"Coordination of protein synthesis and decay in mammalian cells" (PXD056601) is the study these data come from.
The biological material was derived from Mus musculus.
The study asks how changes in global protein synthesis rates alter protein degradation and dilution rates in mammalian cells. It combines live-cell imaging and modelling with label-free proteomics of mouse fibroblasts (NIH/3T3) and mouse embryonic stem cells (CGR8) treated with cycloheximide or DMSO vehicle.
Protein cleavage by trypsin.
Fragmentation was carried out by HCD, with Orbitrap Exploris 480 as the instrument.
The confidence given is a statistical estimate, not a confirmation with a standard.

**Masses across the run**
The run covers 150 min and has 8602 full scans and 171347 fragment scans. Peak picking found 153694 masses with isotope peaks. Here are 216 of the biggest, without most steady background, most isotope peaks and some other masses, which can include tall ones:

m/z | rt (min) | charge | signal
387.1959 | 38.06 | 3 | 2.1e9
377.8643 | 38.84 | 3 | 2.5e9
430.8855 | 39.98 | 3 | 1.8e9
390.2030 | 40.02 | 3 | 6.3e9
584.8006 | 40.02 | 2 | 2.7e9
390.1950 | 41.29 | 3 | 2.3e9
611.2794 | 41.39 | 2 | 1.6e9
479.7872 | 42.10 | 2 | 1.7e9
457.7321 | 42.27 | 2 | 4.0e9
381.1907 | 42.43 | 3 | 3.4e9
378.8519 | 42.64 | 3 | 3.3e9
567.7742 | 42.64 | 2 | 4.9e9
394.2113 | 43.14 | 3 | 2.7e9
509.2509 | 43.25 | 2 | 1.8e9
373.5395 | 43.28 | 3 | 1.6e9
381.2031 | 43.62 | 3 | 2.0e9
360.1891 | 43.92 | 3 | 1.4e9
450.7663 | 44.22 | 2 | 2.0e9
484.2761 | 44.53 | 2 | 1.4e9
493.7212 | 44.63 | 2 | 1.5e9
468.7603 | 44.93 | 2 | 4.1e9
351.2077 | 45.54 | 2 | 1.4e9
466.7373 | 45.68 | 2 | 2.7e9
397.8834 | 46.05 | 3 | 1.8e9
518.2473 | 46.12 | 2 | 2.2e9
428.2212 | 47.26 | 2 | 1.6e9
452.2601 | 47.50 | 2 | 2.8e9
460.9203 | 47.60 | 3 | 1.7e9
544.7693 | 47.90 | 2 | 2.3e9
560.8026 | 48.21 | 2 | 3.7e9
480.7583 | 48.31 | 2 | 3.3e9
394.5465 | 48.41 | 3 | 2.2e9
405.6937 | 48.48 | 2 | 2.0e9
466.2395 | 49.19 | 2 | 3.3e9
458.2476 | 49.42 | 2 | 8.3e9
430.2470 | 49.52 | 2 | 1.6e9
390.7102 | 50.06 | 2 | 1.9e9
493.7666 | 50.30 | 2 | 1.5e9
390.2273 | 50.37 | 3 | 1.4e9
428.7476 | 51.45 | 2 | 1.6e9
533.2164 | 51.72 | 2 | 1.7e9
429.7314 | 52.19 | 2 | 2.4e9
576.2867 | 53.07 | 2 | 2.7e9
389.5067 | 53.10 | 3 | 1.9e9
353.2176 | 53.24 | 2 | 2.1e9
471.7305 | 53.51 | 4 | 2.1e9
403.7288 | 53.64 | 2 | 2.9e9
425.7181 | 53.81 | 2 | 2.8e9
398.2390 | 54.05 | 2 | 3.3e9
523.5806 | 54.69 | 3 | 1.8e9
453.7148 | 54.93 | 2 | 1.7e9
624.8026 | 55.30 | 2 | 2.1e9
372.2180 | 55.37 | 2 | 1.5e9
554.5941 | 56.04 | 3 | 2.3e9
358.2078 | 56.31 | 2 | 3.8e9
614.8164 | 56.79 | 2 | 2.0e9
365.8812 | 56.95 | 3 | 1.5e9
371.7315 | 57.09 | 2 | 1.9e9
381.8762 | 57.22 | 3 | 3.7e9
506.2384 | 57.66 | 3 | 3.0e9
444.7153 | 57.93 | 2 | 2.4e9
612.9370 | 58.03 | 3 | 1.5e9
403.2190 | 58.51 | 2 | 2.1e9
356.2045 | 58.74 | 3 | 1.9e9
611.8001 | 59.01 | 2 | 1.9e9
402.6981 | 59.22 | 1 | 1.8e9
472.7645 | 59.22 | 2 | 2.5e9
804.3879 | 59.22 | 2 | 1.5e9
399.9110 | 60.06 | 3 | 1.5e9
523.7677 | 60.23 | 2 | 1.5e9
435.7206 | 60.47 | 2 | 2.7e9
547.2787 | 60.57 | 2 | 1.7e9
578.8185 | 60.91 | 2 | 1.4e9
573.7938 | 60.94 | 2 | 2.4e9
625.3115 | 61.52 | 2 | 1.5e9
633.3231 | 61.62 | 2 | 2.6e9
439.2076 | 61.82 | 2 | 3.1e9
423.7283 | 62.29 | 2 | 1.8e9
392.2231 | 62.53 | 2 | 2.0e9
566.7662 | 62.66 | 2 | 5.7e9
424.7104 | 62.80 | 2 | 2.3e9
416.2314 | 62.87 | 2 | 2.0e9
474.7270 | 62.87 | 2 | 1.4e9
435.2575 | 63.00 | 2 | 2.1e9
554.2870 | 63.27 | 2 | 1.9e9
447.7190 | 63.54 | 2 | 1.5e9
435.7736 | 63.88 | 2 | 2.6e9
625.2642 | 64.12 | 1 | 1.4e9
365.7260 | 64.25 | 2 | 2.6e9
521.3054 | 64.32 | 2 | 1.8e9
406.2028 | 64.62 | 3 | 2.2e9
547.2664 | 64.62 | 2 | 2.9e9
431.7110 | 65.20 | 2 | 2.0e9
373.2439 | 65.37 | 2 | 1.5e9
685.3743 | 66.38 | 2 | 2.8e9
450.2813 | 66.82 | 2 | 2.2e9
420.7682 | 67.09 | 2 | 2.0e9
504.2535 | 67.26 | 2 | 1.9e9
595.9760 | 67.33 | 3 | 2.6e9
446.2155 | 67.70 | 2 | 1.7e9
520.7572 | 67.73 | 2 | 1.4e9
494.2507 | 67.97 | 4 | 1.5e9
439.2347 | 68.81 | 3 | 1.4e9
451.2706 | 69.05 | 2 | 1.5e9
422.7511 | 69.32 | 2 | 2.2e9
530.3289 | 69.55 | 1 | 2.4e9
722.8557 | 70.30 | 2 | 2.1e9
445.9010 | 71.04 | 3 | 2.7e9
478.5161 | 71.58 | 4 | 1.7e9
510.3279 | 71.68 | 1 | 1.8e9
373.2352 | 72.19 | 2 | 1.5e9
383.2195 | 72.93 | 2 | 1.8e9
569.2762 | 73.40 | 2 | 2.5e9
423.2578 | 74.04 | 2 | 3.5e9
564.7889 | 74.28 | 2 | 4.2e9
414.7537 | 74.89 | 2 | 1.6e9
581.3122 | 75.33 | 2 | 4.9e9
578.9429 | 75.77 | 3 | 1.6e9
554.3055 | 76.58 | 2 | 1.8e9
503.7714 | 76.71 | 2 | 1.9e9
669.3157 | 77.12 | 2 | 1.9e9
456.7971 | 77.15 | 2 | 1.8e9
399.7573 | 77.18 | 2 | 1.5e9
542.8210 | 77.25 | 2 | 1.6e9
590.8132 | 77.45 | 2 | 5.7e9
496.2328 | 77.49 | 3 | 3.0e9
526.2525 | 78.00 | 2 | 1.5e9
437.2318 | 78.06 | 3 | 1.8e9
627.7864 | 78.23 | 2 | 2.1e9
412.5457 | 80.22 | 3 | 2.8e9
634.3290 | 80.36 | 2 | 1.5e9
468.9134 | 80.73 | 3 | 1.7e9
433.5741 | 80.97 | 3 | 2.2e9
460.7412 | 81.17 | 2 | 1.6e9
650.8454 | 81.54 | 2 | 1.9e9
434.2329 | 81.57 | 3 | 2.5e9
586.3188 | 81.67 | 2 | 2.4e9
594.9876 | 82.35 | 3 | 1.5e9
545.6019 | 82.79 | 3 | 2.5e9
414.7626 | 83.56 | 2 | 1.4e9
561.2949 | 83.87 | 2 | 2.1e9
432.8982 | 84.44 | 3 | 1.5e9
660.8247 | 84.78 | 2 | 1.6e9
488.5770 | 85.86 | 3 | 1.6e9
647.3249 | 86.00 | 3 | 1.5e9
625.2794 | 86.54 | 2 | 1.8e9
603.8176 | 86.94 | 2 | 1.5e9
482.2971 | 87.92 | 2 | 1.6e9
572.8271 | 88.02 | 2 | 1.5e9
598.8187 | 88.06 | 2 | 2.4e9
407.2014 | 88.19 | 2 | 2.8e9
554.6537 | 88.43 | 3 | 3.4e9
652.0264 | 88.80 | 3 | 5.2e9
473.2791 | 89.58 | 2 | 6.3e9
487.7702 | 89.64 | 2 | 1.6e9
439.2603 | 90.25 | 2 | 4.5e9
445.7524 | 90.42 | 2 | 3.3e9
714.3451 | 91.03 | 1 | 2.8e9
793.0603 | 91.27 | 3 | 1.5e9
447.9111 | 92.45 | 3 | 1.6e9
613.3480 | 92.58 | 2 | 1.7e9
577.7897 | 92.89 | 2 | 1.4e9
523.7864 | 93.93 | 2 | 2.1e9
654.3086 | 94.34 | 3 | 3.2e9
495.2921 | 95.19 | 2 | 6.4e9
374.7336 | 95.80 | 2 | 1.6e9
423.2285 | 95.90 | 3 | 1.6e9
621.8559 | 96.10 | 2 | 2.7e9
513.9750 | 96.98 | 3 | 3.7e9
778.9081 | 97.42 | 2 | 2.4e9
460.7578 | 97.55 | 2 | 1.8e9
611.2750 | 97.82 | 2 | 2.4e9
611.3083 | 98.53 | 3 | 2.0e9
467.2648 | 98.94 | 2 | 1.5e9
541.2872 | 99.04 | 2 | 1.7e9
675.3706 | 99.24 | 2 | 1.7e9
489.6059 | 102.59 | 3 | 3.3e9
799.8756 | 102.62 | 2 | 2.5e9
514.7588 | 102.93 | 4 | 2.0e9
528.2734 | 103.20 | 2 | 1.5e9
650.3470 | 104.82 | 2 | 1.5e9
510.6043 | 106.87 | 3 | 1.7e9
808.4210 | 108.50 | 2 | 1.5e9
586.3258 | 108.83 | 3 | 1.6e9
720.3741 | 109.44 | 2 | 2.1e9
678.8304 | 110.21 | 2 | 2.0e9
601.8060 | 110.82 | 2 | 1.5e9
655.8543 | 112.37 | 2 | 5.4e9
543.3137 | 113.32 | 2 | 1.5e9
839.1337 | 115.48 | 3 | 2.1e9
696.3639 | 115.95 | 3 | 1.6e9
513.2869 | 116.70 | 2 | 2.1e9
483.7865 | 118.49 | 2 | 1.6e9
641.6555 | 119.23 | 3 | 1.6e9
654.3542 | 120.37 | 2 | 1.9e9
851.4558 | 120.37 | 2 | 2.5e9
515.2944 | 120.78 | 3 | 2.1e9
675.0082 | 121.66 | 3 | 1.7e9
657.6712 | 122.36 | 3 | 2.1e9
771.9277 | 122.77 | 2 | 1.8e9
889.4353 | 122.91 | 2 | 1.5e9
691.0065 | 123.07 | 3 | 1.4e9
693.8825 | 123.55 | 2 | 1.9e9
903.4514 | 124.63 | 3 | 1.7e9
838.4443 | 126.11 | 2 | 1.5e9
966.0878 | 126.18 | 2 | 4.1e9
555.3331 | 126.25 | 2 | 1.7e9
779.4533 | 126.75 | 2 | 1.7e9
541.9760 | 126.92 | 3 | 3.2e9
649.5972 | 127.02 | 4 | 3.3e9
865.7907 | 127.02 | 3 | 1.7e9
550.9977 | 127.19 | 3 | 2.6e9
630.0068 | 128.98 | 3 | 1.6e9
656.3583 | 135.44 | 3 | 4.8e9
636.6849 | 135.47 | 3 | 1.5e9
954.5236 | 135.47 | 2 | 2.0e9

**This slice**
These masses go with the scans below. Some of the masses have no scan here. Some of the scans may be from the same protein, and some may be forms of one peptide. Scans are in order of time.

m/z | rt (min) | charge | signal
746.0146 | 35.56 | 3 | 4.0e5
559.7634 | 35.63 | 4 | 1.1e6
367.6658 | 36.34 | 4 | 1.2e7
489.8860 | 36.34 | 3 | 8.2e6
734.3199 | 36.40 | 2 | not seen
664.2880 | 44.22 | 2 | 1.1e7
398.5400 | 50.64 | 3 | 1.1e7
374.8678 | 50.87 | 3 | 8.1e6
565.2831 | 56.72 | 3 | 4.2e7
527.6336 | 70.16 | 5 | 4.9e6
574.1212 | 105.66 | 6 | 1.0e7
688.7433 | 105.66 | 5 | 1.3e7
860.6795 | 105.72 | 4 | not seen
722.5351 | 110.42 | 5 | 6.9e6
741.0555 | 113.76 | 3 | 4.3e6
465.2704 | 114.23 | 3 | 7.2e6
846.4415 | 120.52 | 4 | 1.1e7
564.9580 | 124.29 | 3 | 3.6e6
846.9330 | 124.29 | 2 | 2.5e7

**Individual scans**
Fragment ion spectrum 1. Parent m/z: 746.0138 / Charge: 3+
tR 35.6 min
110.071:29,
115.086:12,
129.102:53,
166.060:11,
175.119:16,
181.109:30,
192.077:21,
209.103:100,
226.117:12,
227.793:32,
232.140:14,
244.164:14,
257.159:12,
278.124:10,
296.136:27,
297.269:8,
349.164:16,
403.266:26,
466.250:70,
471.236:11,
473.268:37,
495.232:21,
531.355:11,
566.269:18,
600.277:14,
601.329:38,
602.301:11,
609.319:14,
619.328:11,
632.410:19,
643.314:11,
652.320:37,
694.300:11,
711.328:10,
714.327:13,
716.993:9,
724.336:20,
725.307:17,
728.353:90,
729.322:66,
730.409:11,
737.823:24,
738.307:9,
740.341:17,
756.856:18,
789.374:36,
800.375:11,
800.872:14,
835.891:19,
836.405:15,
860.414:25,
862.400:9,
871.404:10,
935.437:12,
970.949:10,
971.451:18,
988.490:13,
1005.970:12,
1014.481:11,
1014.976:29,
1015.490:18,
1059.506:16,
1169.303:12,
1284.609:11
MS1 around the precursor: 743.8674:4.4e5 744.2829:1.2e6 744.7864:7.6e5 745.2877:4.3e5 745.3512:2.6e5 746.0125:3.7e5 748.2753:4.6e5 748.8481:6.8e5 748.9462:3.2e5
Assignment: AHSAGAAASGGGGPQAQAHGEPHGR
Confidence: very strong, 99%
Protein: 7SK snRNA methylphosphate capping enzyme (Mepce, Q8K3A9)
Explained peaks: 209.103 b2 | 728.353 y15(2+) | 466.250 y4 | 652.320 y6 | 789.374 y7 | 181.109 a2 | 110.071 imm H | 296.136 b3 | 860.414 y8 | 495.232 b6 | 724.336 b9 | 835.891 y18(2+) | 971.451 y9-17 | 756.856 y16(2+) | 566.269 b7 | 740.341 prec-17(3+) | 1059.506 y10 | 349.164 b4-18 | 175.119 y1 | 232.140 y2 | 800.872 y17(2+) M+1 | 226.117 int(PQ) | 1005.970 y23-17(2+) | 935.437 y21(2+) | 1014.481 y23(2+) | 800.375 y17(2+) | 1284.609 y12 | 871.404 y19(2+) | 278.124 b3-18 | 970.949 y22(2+) | 862.400 y19-18(2+)

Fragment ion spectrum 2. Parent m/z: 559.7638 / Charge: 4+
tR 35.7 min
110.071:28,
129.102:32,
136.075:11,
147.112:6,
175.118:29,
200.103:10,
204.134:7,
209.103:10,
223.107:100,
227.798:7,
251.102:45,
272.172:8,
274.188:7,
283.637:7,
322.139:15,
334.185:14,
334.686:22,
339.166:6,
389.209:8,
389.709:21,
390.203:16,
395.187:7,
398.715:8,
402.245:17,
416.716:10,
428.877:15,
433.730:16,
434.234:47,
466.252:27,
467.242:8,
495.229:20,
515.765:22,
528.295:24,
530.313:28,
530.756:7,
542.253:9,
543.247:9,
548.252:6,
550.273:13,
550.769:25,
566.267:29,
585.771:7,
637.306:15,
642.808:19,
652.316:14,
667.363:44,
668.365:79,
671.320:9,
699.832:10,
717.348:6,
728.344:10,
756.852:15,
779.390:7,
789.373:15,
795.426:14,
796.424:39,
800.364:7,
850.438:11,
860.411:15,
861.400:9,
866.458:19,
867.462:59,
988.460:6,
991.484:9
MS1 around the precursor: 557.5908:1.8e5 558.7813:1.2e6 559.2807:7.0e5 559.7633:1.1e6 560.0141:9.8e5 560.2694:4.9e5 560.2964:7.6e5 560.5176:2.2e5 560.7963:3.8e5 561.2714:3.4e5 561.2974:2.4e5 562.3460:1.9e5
Same neutral mass as scan 1, in a different charge state and at about the same time. Shared peaks include scan 1's y1, y4, y6, y7, y8, y15(2+), y16(2+) and y17(2+).
Assignment: AHSAGAAASGGGGPQAQAHGEPHGR
Confidence: very strong, 99%
Protein: 7SK snRNA methylphosphate capping enzyme (Mepce, Q8K3A9)
Explained peaks: 566.267 b7 | 175.118 y1 | 110.071 imm H | 466.252 y4 | 495.229 b6 | 642.808 y12(2+) | 428.877 y12(3+) | 860.411 y8 | 789.373 y7 | 756.852 y16(2+) | 637.306 b8 | 652.316 y6 | 200.103 int(AGA) | 209.103 b2 | 728.344 y15(2+) | 699.832 y14(2+) | 671.320 y13(2+) | 585.771 y11-17(2+) | 800.364 y17(2+) | 395.187 y7(2+) | 283.637 b7(2+) | 988.460 y9 | 548.252 b7-18

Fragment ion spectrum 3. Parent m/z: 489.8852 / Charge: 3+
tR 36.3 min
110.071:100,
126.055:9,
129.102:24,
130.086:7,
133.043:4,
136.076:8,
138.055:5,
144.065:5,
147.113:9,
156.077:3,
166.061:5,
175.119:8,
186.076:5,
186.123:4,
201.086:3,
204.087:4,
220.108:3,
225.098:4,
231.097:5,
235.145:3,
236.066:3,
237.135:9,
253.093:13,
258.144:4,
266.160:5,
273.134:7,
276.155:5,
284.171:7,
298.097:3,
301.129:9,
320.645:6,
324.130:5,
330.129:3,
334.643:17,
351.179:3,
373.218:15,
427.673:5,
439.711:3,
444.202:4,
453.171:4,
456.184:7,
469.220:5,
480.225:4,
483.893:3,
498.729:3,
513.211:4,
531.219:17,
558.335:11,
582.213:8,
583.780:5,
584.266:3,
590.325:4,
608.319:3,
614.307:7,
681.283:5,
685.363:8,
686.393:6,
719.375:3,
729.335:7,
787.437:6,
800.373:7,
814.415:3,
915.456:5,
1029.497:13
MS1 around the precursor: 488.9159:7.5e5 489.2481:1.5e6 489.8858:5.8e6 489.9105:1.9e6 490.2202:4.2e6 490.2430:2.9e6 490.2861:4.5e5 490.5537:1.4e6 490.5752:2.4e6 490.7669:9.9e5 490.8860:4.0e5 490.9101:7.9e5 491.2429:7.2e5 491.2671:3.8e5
Assignment: HYTEHADGLC[Carbamidomethyl]HK
Confidence: very strong, 99%
Protein: Tyrosine-protein kinase Yes (Yes1, Q04736)
Explained peaks: 110.071 imm H | 129.102 y1-18 | 531.219 b4 | 334.643 b5(2+) | 147.113 y1 | 301.129 b2 | 136.076 imm Y | 800.373 y7 | 273.134 a2 | 456.184 b8(2+) | 729.335 y6 | 614.307 y5 | 130.086 y1-17 | 284.171 y2 | 427.673 b7(2+) | 469.220 y8(2+) | 231.097 int(TE) | 266.160 y2-18 | 444.202 y3 | 133.043 imm C(cam) | 513.211 b4-18 | 298.097 int(C[Carbamidomethyl]H) | 584.266 y10(2+)
Probable second peptide in the scan: DHAEEVTQGKPTR, charge 3, m/z 489.91; its peaks: 175.119 y1 | 253.093 b2 | 324.130 b3 | 373.218 y3 | 453.171 b4 | 558.335 y5 | 582.213 b5 | 681.283 b6 | 686.393 y6 | 787.437 y7

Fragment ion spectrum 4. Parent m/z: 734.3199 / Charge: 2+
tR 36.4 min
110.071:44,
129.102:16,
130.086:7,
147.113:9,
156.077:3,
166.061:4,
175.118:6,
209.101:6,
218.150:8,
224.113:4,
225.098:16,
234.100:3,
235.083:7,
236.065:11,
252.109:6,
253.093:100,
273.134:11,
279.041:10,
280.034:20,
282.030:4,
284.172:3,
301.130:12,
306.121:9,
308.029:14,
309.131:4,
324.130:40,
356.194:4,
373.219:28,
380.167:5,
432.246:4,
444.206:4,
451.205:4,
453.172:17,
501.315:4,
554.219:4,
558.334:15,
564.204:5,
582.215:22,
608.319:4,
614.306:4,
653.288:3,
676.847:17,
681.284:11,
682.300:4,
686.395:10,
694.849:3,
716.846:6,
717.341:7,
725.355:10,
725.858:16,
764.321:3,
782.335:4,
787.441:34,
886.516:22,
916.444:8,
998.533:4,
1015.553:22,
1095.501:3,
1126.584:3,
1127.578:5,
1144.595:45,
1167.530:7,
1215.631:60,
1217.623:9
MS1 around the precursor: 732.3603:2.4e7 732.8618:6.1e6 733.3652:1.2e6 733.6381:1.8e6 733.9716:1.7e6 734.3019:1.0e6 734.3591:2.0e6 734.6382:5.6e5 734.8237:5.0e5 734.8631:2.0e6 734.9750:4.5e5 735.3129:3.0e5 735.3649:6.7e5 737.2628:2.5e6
Same neutral mass as scan 3, at another charge and at about the same time. Recurring here: that scan's b2, y1, y2, y3 and y5.
Assignment: HYTEHADGLC[Carbamidomethyl]HK
Confidence: strong, 90%
Protein: Tyrosine-protein kinase Yes (Yes1, Q04736)
Explained peaks: 110.071 imm H | 129.102 y1-18 | 301.130 b2 | 273.134 a2 | 147.113 y1 | 1167.530 y10 | 130.086 y1-17 | 614.306 y5 | 444.206 y3 | 284.172 y2
Probable second peptide in the scan: DHAEEVTQGKPTR, charge 2, m/z 734.36; its peaks: 175.118 y1 | 253.093 b2 | 324.130 b3 | 373.219 y3 | 453.172 b4 | 501.315 y4 | 558.334 y5 | 582.215 b5 | 681.284 b6 | 686.395 y6 | 782.335 b7 | 787.441 y7 | 886.516 y8 | 1015.553 y9 | 1095.501 b10 | 1144.595 y10 | 1215.631 y11

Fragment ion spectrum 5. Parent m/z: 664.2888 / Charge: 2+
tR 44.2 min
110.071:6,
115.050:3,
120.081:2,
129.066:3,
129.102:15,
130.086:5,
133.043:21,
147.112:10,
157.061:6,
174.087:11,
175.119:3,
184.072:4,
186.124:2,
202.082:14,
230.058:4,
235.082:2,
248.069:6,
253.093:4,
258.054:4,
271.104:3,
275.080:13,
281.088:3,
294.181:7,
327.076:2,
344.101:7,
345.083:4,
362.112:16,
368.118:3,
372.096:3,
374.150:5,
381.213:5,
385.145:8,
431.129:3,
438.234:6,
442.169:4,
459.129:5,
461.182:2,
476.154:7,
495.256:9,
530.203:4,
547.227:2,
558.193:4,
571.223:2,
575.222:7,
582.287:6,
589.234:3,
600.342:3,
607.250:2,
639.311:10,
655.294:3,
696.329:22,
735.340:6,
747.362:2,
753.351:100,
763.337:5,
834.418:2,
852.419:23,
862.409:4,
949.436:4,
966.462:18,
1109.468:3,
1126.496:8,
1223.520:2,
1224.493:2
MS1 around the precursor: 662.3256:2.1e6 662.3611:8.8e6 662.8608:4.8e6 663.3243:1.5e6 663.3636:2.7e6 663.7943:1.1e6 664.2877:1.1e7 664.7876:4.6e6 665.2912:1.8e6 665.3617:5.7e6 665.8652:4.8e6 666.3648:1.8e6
Assignment: NSC[Carbamidomethyl]NVGGGSGGSFK
Confidence: very strong, 99%
Protein: 7SK snRNA methylphosphate capping enzyme (Mepce, Q8K3A9)
Explained peaks: 753.351 y9 | 852.419 y10 | 696.329 y8 | 133.043 imm C(cam) | 966.462 y11 | 362.112 b3 | 129.102 y1-18 | 202.082 b2 | 275.080 int(C[Carbamidomethyl]N) | 174.087 a2 | 639.311 y7 | 147.112 y1 | 495.256 y5 | 1126.496 y12 | 294.181 y2 | 344.101 b3-18 | 476.154 b4 | 575.222 b5 | 582.287 y6 | 735.340 y9-18 | 248.069 int(SC[Carbamidomethyl]) | 438.234 y4 | 381.213 y3 | 459.129 b4-17 | 130.086 y1-17 | 374.150 int(C[Carbamidomethyl]NV) | 949.436 y11-17 | 558.193 b5-17 | 184.072 b2-18 | 230.058 int(SC[Carbamidomethyl]-18) | 345.083 b3-17 | 1109.468 y12-17 | 115.050 int(GG) | 547.227 a5 | 120.081 imm F | 461.182 int(SC[Carbamidomethyl]NV)

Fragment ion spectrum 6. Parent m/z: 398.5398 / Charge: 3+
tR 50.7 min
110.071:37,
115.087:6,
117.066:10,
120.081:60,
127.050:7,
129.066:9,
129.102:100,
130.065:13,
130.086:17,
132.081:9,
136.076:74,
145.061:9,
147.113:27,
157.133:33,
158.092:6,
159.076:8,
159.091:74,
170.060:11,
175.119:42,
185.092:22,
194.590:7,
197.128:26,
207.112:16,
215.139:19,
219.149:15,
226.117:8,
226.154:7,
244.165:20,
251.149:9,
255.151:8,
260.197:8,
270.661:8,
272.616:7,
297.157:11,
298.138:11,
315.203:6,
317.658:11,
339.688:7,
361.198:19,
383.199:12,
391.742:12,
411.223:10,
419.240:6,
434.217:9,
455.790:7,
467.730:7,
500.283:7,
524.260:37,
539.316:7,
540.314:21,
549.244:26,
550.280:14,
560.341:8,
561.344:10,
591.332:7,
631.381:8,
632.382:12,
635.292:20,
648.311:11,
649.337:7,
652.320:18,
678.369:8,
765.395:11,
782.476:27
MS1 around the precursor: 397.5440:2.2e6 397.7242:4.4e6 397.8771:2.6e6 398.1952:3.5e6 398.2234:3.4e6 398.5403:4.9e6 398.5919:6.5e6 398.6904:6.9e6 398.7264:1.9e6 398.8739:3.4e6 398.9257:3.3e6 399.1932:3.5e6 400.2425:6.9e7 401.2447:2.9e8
Assignment: ELWSSGHHLK
Confidence: very strong, 99%
Protein: WD repeat-containing protein 55 (Wdr55, Q9CX97)
Explained peaks: 129.102 y1-18 | 159.091 imm W | 110.071 imm H | 524.260 b9(2+) | 147.113 y1 | 215.139 a2 | 130.086 y1-17 | 383.199 y7(2+) | 765.395 y7 | 260.197 y2 | 678.369 y6 | 467.730 y8-17(2+) | 339.688 y6(2+) | 591.332 y5

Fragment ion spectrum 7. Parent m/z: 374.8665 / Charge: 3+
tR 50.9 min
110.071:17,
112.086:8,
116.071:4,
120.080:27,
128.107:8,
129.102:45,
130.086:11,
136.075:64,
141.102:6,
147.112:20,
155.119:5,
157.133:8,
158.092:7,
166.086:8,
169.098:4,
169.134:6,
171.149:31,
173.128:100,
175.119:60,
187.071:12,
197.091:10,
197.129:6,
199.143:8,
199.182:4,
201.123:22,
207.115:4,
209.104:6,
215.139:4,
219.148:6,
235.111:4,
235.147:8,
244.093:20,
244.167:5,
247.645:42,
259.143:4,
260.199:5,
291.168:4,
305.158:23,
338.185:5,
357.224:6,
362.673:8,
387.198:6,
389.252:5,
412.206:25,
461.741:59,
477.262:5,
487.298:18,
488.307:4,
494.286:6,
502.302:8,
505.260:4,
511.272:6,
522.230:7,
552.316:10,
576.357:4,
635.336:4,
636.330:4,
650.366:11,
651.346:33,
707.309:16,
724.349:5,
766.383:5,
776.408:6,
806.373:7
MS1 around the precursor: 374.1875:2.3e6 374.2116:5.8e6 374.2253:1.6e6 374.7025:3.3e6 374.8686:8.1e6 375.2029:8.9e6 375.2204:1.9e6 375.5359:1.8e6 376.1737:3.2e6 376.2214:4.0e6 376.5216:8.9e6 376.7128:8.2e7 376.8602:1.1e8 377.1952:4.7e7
Assignment: TVVVDDYRR
Confidence: very strong, 99%
Protein: WD repeat-containing protein 55 (Wdr55, Q9CX97)
Explained peaks: 173.128 a2 | 136.075 imm Y | 175.119 y1 | 461.741 y7(2+) | 247.645 y3(2+) | 171.149 int(VV-28) | 412.206 y6(2+) | 305.158 y4(2+) | 201.123 b2 | 707.309 y5-17 | 112.086 imm R-17 | 199.143 int(VV) | 362.673 y5(2+) | 806.373 y6-17 | 158.092 y1-17 | 494.286 y3 | 511.272 y8(2+)

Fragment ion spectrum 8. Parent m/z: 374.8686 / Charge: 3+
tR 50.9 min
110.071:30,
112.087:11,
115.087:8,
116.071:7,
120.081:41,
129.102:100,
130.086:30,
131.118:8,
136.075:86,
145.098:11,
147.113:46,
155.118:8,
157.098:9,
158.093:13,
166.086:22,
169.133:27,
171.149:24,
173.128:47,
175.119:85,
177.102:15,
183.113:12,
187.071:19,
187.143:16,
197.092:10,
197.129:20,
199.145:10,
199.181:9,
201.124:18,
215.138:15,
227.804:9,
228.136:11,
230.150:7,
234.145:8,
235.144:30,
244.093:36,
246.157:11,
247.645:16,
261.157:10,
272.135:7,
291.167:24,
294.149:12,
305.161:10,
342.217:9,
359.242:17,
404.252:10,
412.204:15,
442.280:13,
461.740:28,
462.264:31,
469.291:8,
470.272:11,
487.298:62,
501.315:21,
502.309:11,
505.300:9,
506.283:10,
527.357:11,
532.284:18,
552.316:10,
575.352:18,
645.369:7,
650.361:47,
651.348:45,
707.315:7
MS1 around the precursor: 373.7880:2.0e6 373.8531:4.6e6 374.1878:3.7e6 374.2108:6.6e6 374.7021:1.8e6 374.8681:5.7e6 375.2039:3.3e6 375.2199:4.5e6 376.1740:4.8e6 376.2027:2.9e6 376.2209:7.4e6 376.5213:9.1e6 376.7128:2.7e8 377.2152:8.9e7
The same precursor as scan 7 and at about the same time. The peaks in common include scan 7's b2, y1, y3(2+), y4(2+), y6(2+) and y7(2+).
Assignment: TVVVDDYRR
Confidence: very strong, 98%
Protein: WD repeat-containing protein 55 (Wdr55, Q9CX97)
Explained peaks: 136.075 imm Y | 175.119 y1 | 173.128 a2 | 461.740 y7(2+) | 201.124 b2 | 247.645 y3(2+) | 412.204 y6(2+) | 158.093 y1-17 | 183.113 b2-18 | 112.087 imm R-17 | 305.161 y4(2+) | 707.315 y5-17

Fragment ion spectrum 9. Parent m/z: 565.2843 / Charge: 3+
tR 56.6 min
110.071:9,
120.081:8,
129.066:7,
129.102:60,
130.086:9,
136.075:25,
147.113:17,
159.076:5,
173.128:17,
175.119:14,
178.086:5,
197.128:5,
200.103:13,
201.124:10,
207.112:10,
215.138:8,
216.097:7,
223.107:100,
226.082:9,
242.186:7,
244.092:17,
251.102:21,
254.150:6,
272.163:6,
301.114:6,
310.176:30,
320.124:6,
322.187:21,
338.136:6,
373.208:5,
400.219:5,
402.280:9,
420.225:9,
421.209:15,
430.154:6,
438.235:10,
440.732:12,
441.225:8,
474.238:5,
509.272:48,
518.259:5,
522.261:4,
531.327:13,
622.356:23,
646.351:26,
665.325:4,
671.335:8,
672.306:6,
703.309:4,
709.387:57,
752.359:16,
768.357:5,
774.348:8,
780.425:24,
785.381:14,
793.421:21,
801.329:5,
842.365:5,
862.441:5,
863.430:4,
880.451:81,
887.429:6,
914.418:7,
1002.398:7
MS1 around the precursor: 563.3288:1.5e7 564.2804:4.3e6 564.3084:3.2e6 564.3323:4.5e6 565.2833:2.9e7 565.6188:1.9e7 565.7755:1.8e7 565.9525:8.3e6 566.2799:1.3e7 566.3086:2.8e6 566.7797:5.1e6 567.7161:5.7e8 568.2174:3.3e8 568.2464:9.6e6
Assignment: LKNEGENEASLAQYK
Confidence: very strong, 99%
Protein: Small ribosomal subunit protein mS35 (Mrps35, Q8BJZ4)
Explained peaks: 129.102 y1-18 | 709.387 y6 | 509.272 y4 | 310.176 y2 | 136.075 imm Y | 780.425 y7 | 622.356 y5 | 147.113 y1 | 421.209 y3-17 | 785.381 b7 | 438.235 y3 | 130.086 y1-17 | 420.225 y3-18 | 671.335 b6 | 914.418 b8 | 242.186 b2 | 301.114 int(NEG) | 430.154 int(NEGE) | 272.163 int(ASL) | 254.150 int(ASL-18) | 768.357 b7-17 | 400.219 int(SLAQ)
Probable second peptide in the scan: SYSFDEVRK, charge 2, m/z 565.78; its peaks: 251.102 b2 | 338.136 b3 | 402.280 y3 | 531.327 y4 | 646.351 y5 | 793.421 y6 | 880.451 y7

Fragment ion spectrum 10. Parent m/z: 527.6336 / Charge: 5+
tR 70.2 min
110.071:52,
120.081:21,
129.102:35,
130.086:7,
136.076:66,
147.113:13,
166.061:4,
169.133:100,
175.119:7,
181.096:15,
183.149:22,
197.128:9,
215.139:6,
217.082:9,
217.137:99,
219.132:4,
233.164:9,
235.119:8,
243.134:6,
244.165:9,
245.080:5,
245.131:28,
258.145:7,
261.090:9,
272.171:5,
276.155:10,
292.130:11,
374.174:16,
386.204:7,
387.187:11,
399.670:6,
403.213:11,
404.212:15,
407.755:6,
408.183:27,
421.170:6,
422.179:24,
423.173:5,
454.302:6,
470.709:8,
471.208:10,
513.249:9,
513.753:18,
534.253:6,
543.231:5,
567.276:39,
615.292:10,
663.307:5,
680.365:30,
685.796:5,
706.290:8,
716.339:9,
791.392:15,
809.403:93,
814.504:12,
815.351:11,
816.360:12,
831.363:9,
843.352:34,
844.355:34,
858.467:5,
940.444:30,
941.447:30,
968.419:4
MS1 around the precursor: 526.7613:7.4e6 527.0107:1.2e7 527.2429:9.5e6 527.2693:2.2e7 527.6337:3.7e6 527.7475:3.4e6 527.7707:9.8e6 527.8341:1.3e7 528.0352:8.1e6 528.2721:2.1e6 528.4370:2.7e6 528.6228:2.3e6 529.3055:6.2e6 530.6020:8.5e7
Assignment: YC[Carbamidomethyl]PHHVGHYLGMDVHDTPDMPR
Confidence: strong, 90%
Protein: Xaa-Pro aminopeptidase 3 (Xpnpep3, B7ZMP1)
Explained peaks: 136.076 imm Y | 110.071 imm H | 815.351 y14-17(2+) | 403.213 y3 | 615.292 y5 | 831.363 y7 | 716.339 y6 | 175.119 y1 | 534.253 y9(2+) | 272.171 y2 | 685.796 y12(2+) | 968.419 y8

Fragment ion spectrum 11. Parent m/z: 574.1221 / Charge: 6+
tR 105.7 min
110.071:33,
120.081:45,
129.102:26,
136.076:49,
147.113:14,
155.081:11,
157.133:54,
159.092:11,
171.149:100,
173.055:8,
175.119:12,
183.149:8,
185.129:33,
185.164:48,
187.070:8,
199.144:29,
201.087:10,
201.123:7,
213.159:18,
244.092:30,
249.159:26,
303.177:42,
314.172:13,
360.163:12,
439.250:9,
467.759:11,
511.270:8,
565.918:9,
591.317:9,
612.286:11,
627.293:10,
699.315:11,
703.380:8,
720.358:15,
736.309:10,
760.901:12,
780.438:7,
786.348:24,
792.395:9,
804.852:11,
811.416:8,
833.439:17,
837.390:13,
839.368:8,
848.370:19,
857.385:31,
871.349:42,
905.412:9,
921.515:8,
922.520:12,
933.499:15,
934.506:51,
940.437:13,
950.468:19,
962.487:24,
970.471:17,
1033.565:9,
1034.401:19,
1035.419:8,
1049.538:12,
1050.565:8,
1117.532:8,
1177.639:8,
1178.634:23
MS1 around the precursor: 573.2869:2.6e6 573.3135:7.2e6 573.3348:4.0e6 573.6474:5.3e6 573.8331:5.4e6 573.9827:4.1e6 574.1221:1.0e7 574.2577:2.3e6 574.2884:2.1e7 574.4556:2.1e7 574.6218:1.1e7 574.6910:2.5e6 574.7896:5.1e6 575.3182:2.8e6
Assignment: VVGTVGQHAGELVEALALSHC[Carbamidomethyl]GHFLASSGHDQR
Confidence: strong, 90%
Protein: a variant or close relative of WD repeat-containing protein 55 (Wdr55, Q9CX97)
Explained peaks: 171.149 a2 | 120.081 imm F | 303.177 y2 | 110.071 imm H | 857.385 y8 | 199.144 b2 | 786.348 y7 | 962.487 b29(3+) | 848.370 y15(2+) | 970.471 y9 | 314.172 int(EAL) | 940.437 y17(2+) | 175.119 y1 | 804.852 y14(2+) | 612.286 y5 | 699.315 y6 | 627.293 y17(3+) | 565.918 y15(3+) | 1117.532 y10 | 839.368 y8-18

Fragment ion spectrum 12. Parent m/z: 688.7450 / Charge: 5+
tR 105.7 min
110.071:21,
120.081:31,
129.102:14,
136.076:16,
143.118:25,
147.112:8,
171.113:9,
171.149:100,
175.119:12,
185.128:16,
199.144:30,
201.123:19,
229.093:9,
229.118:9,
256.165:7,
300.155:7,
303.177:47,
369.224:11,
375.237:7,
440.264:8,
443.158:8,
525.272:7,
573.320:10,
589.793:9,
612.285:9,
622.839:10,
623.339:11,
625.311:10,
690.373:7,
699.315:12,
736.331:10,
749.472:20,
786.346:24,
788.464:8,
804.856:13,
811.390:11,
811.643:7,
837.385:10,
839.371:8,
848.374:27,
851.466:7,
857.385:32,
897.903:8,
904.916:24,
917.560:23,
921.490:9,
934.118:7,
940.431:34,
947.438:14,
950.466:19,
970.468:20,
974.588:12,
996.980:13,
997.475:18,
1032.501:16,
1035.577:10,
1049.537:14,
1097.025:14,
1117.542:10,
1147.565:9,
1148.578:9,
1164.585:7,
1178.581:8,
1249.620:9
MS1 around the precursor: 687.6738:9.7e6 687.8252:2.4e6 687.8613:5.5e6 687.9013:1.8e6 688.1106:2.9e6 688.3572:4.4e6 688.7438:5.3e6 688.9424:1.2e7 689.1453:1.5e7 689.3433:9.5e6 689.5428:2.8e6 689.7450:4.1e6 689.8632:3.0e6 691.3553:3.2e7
Same neutral mass as scan 11, at another charge and at about the same time. Recurring here: that scan's y6, y7, y8, y9, y10, y14(2+), y15(2+) and y17(2+).
Assignment: VVGTVGQHAGELVEALALSHC[Carbamidomethyl]GHFLASSGHDQR
Confidence: very strong, 99%
Protein: a variant or close relative of WD repeat-containing protein 55 (Wdr55, Q9CX97)
Explained peaks: 171.149 a2 | 303.177 y2 | 940.431 y17(2+) | 857.385 y8 | 120.081 imm F | 199.144 b2 | 848.374 y15(2+) | 786.346 y7 | 904.916 y16(2+) | 110.071 imm H | 970.468 y9 | 201.123 int(TV) | 997.475 y18(2+) M+1 | 185.128 int(AL) | 1032.501 y19(2+) | 1097.025 y20(2+) | 996.980 y18(2+) | 804.856 y14(2+) | 175.119 y1 | 699.315 y6 | 1117.542 y10 | 736.331 y13(2+) | 229.118 int(VE) | 612.285 y5 | 839.371 y8-18 | 300.155 int(GEL) | 256.165 b3

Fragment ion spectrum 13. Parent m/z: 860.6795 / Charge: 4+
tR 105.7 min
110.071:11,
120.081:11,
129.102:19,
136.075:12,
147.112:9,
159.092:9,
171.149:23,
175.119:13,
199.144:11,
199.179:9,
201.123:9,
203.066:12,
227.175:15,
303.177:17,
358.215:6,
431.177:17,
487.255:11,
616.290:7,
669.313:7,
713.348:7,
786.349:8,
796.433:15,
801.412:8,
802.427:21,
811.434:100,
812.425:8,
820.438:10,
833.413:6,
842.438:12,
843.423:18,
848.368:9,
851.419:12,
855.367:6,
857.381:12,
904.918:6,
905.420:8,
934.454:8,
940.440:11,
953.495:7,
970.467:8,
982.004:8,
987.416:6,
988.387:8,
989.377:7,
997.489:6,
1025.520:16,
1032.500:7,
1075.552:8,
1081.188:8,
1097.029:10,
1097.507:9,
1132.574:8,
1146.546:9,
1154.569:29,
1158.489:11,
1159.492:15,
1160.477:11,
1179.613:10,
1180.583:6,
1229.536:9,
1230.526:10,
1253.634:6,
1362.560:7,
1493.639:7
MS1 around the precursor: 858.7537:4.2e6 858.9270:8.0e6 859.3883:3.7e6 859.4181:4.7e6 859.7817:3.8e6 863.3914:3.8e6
The same neutral mass as scan 11, at another charge and at about the same time. The peaks in common include scan 11's b2, y1, y2, y7, y8, y9, y15(2+) and y17(2+).
Assignment: VVGTVGQHAGELVEALALSHC[Carbamidomethyl]GHFLASSGHDQR
Confidence: strong, 90%
Protein: a variant or close relative of WD repeat-containing protein 55 (Wdr55, Q9CX97)
Explained peaks: 171.149 a2 | 303.177 y2 | 175.119 y1 | 857.381 y8 | 199.144 b2 | 940.440 y17(2+) | 110.071 imm H | 120.081 imm F | 1097.029 y20(2+) | 1146.546 y21(2+) | 848.368 y15(2+) | 1081.188 y31(3+) | 786.349 y7 | 970.467 y9 | 905.420 y16(2+) M+1 | 1032.500 y19(2+) | 904.918 y16(2+)

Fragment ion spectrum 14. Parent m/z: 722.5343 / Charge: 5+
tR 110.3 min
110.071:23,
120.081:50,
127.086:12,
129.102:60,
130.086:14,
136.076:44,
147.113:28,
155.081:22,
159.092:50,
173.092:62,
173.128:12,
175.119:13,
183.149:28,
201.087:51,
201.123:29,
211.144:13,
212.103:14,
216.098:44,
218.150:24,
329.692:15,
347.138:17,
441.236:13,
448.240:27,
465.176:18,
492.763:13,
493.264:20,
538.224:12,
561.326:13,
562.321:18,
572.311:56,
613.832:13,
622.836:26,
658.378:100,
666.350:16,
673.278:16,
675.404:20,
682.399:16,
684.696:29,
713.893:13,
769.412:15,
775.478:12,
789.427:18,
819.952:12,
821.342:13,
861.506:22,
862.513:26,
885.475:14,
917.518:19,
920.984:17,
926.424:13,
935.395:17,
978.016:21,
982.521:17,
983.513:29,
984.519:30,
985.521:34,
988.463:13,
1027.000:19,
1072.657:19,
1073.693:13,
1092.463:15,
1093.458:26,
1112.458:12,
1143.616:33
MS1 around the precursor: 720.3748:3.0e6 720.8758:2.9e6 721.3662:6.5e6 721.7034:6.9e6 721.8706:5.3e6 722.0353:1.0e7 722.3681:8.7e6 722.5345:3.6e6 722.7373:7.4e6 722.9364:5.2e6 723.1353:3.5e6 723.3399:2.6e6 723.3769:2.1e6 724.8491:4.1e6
Assignment: AETNMVWYDWMKPSHAQLHSDYMQPLTEAK selected as M+1
Confidence: weak, 55%
Protein: Xaa-Pro aminopeptidase 3 (Xpnpep3, B7ZMP1), if the peptide is right
Explained peaks: 658.378 y6 | 173.092 a2 | 129.102 y1-18 | 201.087 b2 | 159.092 imm W | 136.076 imm Y | 201.123 y2-17 | 147.113 y1 | 448.240 y4 | 218.150 y2 | 110.071 imm H | 1027.000 y18(2+) | 465.176 int(WYD) | 347.138 int(TNM) | 769.412 y7-17 | 329.692 y6(2+) | 130.086 y1-17 | 561.326 y5 | 441.236 int(PLTE)

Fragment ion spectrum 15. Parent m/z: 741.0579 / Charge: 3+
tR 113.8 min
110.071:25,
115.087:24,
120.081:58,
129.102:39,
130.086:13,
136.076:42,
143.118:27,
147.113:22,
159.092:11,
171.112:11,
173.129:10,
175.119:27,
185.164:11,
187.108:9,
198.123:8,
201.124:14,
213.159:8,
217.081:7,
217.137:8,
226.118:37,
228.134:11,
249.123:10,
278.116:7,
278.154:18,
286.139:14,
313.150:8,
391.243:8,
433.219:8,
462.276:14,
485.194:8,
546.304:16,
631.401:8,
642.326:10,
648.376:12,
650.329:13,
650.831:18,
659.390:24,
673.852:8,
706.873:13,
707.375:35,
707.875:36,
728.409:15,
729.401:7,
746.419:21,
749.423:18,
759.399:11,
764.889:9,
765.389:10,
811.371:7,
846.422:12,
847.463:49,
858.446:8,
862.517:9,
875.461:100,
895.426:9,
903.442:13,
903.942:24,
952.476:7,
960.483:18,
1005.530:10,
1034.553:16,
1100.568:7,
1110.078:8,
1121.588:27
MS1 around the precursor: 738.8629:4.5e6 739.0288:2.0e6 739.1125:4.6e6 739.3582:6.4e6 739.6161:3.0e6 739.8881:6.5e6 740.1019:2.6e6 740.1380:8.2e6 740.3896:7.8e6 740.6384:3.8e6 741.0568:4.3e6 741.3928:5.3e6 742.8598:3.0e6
Assignment: RFELLSEPQSGDLTSVALMK
Confidence: very strong, 99%
Protein: WD repeat-containing protein 55 (Wdr55, Q9CX97)
Explained peaks: 875.461 b7 | 120.081 imm F | 847.463 a7 | 129.102 y1-18 | 1121.588 y11 | 659.390 b5 | 147.113 y1 | 746.419 b6 | 749.423 y7 | 278.154 y2 | 546.304 b4 | 1034.553 y10 | 728.409 b6-18 | 462.276 y4 | 286.139 int(GDL) | 130.086 y1-17 | 648.376 y6 | 862.517 y8 | 673.852 y13(2+) | 313.150 int(PQS) | 433.219 b3 | 858.446 b7-17 | 391.243 y3 | 729.401 b6-17 | 1100.568 b9

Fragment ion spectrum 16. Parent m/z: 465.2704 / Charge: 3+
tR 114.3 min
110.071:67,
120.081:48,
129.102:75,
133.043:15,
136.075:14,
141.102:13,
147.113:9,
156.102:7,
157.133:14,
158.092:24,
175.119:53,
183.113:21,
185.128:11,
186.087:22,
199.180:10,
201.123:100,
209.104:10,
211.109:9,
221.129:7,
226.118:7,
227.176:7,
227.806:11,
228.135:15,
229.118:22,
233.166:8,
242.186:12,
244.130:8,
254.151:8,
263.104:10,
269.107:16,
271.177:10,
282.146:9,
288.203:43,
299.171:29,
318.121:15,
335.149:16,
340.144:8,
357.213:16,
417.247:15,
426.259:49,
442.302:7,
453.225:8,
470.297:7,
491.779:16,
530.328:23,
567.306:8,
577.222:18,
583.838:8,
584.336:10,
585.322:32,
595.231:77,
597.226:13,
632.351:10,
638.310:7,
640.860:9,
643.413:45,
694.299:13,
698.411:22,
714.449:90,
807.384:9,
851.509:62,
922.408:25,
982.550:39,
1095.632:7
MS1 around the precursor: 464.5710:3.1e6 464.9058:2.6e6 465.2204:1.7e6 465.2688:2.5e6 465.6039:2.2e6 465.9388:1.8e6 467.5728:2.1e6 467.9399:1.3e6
Assignment: INALMHALIELR
Confidence: very strong, 99%
Protein: Helicase-like transcription factor (Hltf, Q6PCN7)
Explained peaks: 714.449 y6 | 110.071 imm H | 851.509 y7 | 175.119 y1 | 426.259 y7(2+) | 643.413 y5 | 288.203 y2 | 982.550 y8 | 299.171 b3 | 158.092 y1-17 | 530.328 y4 | 186.087 int(NA) | 491.779 y8(2+) | 269.107 int(MH) | 228.135 b2 | 417.247 y3 | 157.133 int(AL-28) | 185.128 int(AL) | 271.177 a3 | 584.336 y10(2+) M+1 | 632.351 y11-17(2+) | 209.104 int(HA) | 199.180 int(LI-28) | 640.860 y11(2+) | 282.146 b3-17 | 211.109 b2-17 | 583.838 y10(2+) | 453.225 int(ALMH) | 340.144 int(MHA) | 227.176 int(LI) | 1095.632 y9

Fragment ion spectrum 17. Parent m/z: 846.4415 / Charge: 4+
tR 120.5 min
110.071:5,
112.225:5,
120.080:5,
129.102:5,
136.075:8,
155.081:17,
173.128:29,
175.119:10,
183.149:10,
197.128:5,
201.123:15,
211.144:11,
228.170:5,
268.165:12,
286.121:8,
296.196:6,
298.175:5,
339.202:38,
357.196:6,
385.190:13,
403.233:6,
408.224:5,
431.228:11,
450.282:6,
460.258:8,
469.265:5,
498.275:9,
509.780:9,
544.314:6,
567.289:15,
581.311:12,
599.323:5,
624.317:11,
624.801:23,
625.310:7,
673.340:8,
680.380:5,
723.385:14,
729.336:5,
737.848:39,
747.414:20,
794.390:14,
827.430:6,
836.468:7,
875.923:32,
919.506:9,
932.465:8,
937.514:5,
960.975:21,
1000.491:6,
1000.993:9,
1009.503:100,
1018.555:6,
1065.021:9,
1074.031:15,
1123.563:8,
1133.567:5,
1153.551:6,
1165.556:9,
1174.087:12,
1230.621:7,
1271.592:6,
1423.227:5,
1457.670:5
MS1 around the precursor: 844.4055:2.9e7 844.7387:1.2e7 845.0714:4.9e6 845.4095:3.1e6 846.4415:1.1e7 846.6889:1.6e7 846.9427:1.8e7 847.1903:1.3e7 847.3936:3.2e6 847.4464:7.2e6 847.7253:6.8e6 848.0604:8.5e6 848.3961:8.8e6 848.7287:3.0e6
Assignment: SLPLQPGMVITVEPGIYIPEDDRDAPEKFR
Confidence: very strong, 99%
Protein: Xaa-Pro aminopeptidase 3 (Xpnpep3, B7ZMP1)
Explained peaks: 1009.503 y17(2+) | 737.848 y12(2+) | 339.202 int(PLQ) | 875.923 y14(2+) | 173.128 a2 | 624.801 y10(2+) | 960.975 y16(2+) | 747.414 y6 | 155.081 int(PG) | 567.289 y9(2+) | 1074.031 y18(2+) | 201.123 b2 | 794.390 y13(2+) | 385.190 int(PGMV) | 1174.087 y20(2+) | 268.165 int(PGI) | 624.317 int(PLQPGM) | 211.144 int(LP) | 431.228 int(PGIY) | 183.149 int(LP-28) | 175.119 y1 | 509.780 y8(2+) | 498.275 int(PGMVI) | 1065.021 y18-18(2+) | 1165.556 y20-17(2+) | 1000.993 y17-17(2+) | 136.075 imm Y | 1123.563 y19(2+) | 932.465 y15(2+) | 673.340 y17(3+) | 286.121 int(PGM) | 1230.621 y21(2+) | 450.282 y3 | 1000.491 y17-18(2+) | 544.314 int(PGIYI) | 120.080 imm F | 1457.670 y12-17 | 1133.567 y9 | 729.336 y12-17(2+) | 599.323 int(PGMVIT) | 298.175 b3

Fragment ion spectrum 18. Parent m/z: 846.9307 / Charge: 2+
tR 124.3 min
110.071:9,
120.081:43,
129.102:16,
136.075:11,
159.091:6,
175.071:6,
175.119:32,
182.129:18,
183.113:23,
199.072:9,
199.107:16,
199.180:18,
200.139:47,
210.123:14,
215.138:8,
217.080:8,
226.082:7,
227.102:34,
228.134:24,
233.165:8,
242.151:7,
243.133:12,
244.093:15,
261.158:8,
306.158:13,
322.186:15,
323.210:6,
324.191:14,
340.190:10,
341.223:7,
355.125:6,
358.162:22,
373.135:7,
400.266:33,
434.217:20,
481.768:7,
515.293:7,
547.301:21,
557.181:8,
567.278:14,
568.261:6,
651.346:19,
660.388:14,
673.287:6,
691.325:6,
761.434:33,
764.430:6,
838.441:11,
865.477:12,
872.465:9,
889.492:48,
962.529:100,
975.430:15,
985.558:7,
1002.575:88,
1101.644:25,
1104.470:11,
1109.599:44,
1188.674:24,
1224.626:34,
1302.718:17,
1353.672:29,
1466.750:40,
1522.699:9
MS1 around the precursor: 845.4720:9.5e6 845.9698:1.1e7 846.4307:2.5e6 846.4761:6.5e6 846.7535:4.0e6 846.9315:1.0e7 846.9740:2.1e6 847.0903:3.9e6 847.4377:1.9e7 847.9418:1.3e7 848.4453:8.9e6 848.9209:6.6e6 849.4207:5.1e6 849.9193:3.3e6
Assignment: SSSENSVLQTLLQMR
Confidence: very strong, 99%
Protein: Small ribosomal subunit protein mS35 (Mrps35, Q8BJZ4)
Explained peaks: 1002.575 y8 | 889.492 y7 | 761.434 y6 | 175.119 y1 | 1101.644 y9 | 1188.674 y10 | 547.301 y4 | 434.217 y3 | 1302.718 y11 | 244.093 b3-18 | 660.388 y5 | 306.158 y2 | 872.465 y7-17 | 373.135 b4-18 | 175.071 b2
Probable second peptide in the scan: IIPEISTYVGTFLEGC[Carbamidomethyl]QDDPKR, charge 3, m/z 846.76; its peaks: 400.266 y3 | 515.293 y4 | 975.430 y8 | 1104.470 y9 | 1522.699 y13

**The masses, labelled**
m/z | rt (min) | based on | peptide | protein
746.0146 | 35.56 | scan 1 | AHSAGAAASGGGGPQAQAHGEPHGR | Mepce
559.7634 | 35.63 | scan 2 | AHSAGAAASGGGGPQAQAHGEPHGR | Mepce
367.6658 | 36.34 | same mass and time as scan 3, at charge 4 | HYTEHADGLC[Carbamidomethyl]HK | Yes1
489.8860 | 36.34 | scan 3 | HYTEHADGLC[Carbamidomethyl]HK | Yes1
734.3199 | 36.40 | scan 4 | HYTEHADGLC[Carbamidomethyl]HK | Yes1
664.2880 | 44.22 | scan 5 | NSC[Carbamidomethyl]NVGGGSGGSFK | Mepce
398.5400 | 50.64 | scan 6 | ELWSSGHHLK | Wdr55
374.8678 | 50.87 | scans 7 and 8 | TVVVDDYRR | Wdr55
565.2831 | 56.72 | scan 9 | LKNEGENEASLAQYK | Mrps35
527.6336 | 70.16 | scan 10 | YC[Carbamidomethyl]PHHVGHYLGMDVHDTPDMPR | Xpnpep3
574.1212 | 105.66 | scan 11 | VVGTVGQHAGELVEALALSHC[Carbamidomethyl]GHFLASSGHDQR | a variant or close relative of Wdr55
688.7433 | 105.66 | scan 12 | VVGTVGQHAGELVEALALSHC[Carbamidomethyl]GHFLASSGHDQR | a variant or close relative of Wdr55
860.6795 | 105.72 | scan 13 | VVGTVGQHAGELVEALALSHC[Carbamidomethyl]GHFLASSGHDQR | a variant or close relative of Wdr55
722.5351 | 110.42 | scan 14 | AETNMVWYDWMKPSHAQLHSDYMQPLTEAK selected as M+1 (uncertain) | Xpnpep3, if the peptide is right
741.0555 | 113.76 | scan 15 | RFELLSEPQSGDLTSVALMK | Wdr55
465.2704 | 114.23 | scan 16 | INALMHALIELR | Hltf
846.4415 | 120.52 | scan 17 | SLPLQPGMVITVEPGIYIPEDDRDAPEKFR | Xpnpep3
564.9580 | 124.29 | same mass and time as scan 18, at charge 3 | SSSENSVLQTLLQMR | Mrps35
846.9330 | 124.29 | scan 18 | SSSENSVLQTLLQMR | Mrps35

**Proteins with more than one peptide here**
- Scans 1, 2 and 5: 2 peptides of 7SK snRNA methylphosphate capping enzyme (Mepce, Q8K3A9). These scans cover residues 55-79 and 125-138 of its 666 residues.
- Scans 6, 7, 8, 11, 12, 13 and 15: 4 peptides of WD repeat-containing protein 55 (Wdr55, Q9CX97) or of its close relatives.
- Scans 9 and 18: 2 peptides of Small ribosomal subunit protein mS35 (Mrps35, Q8BJZ4). These scans cover residues 253-267 and 296-310 of its 320 residues.
- Scans 10 and 17: 2 peptides of Xaa-Pro aminopeptidase 3 (Xpnpep3, B7ZMP1). These scans cover residues 416-467 of its 506 residues. Scan 14 may belong here too.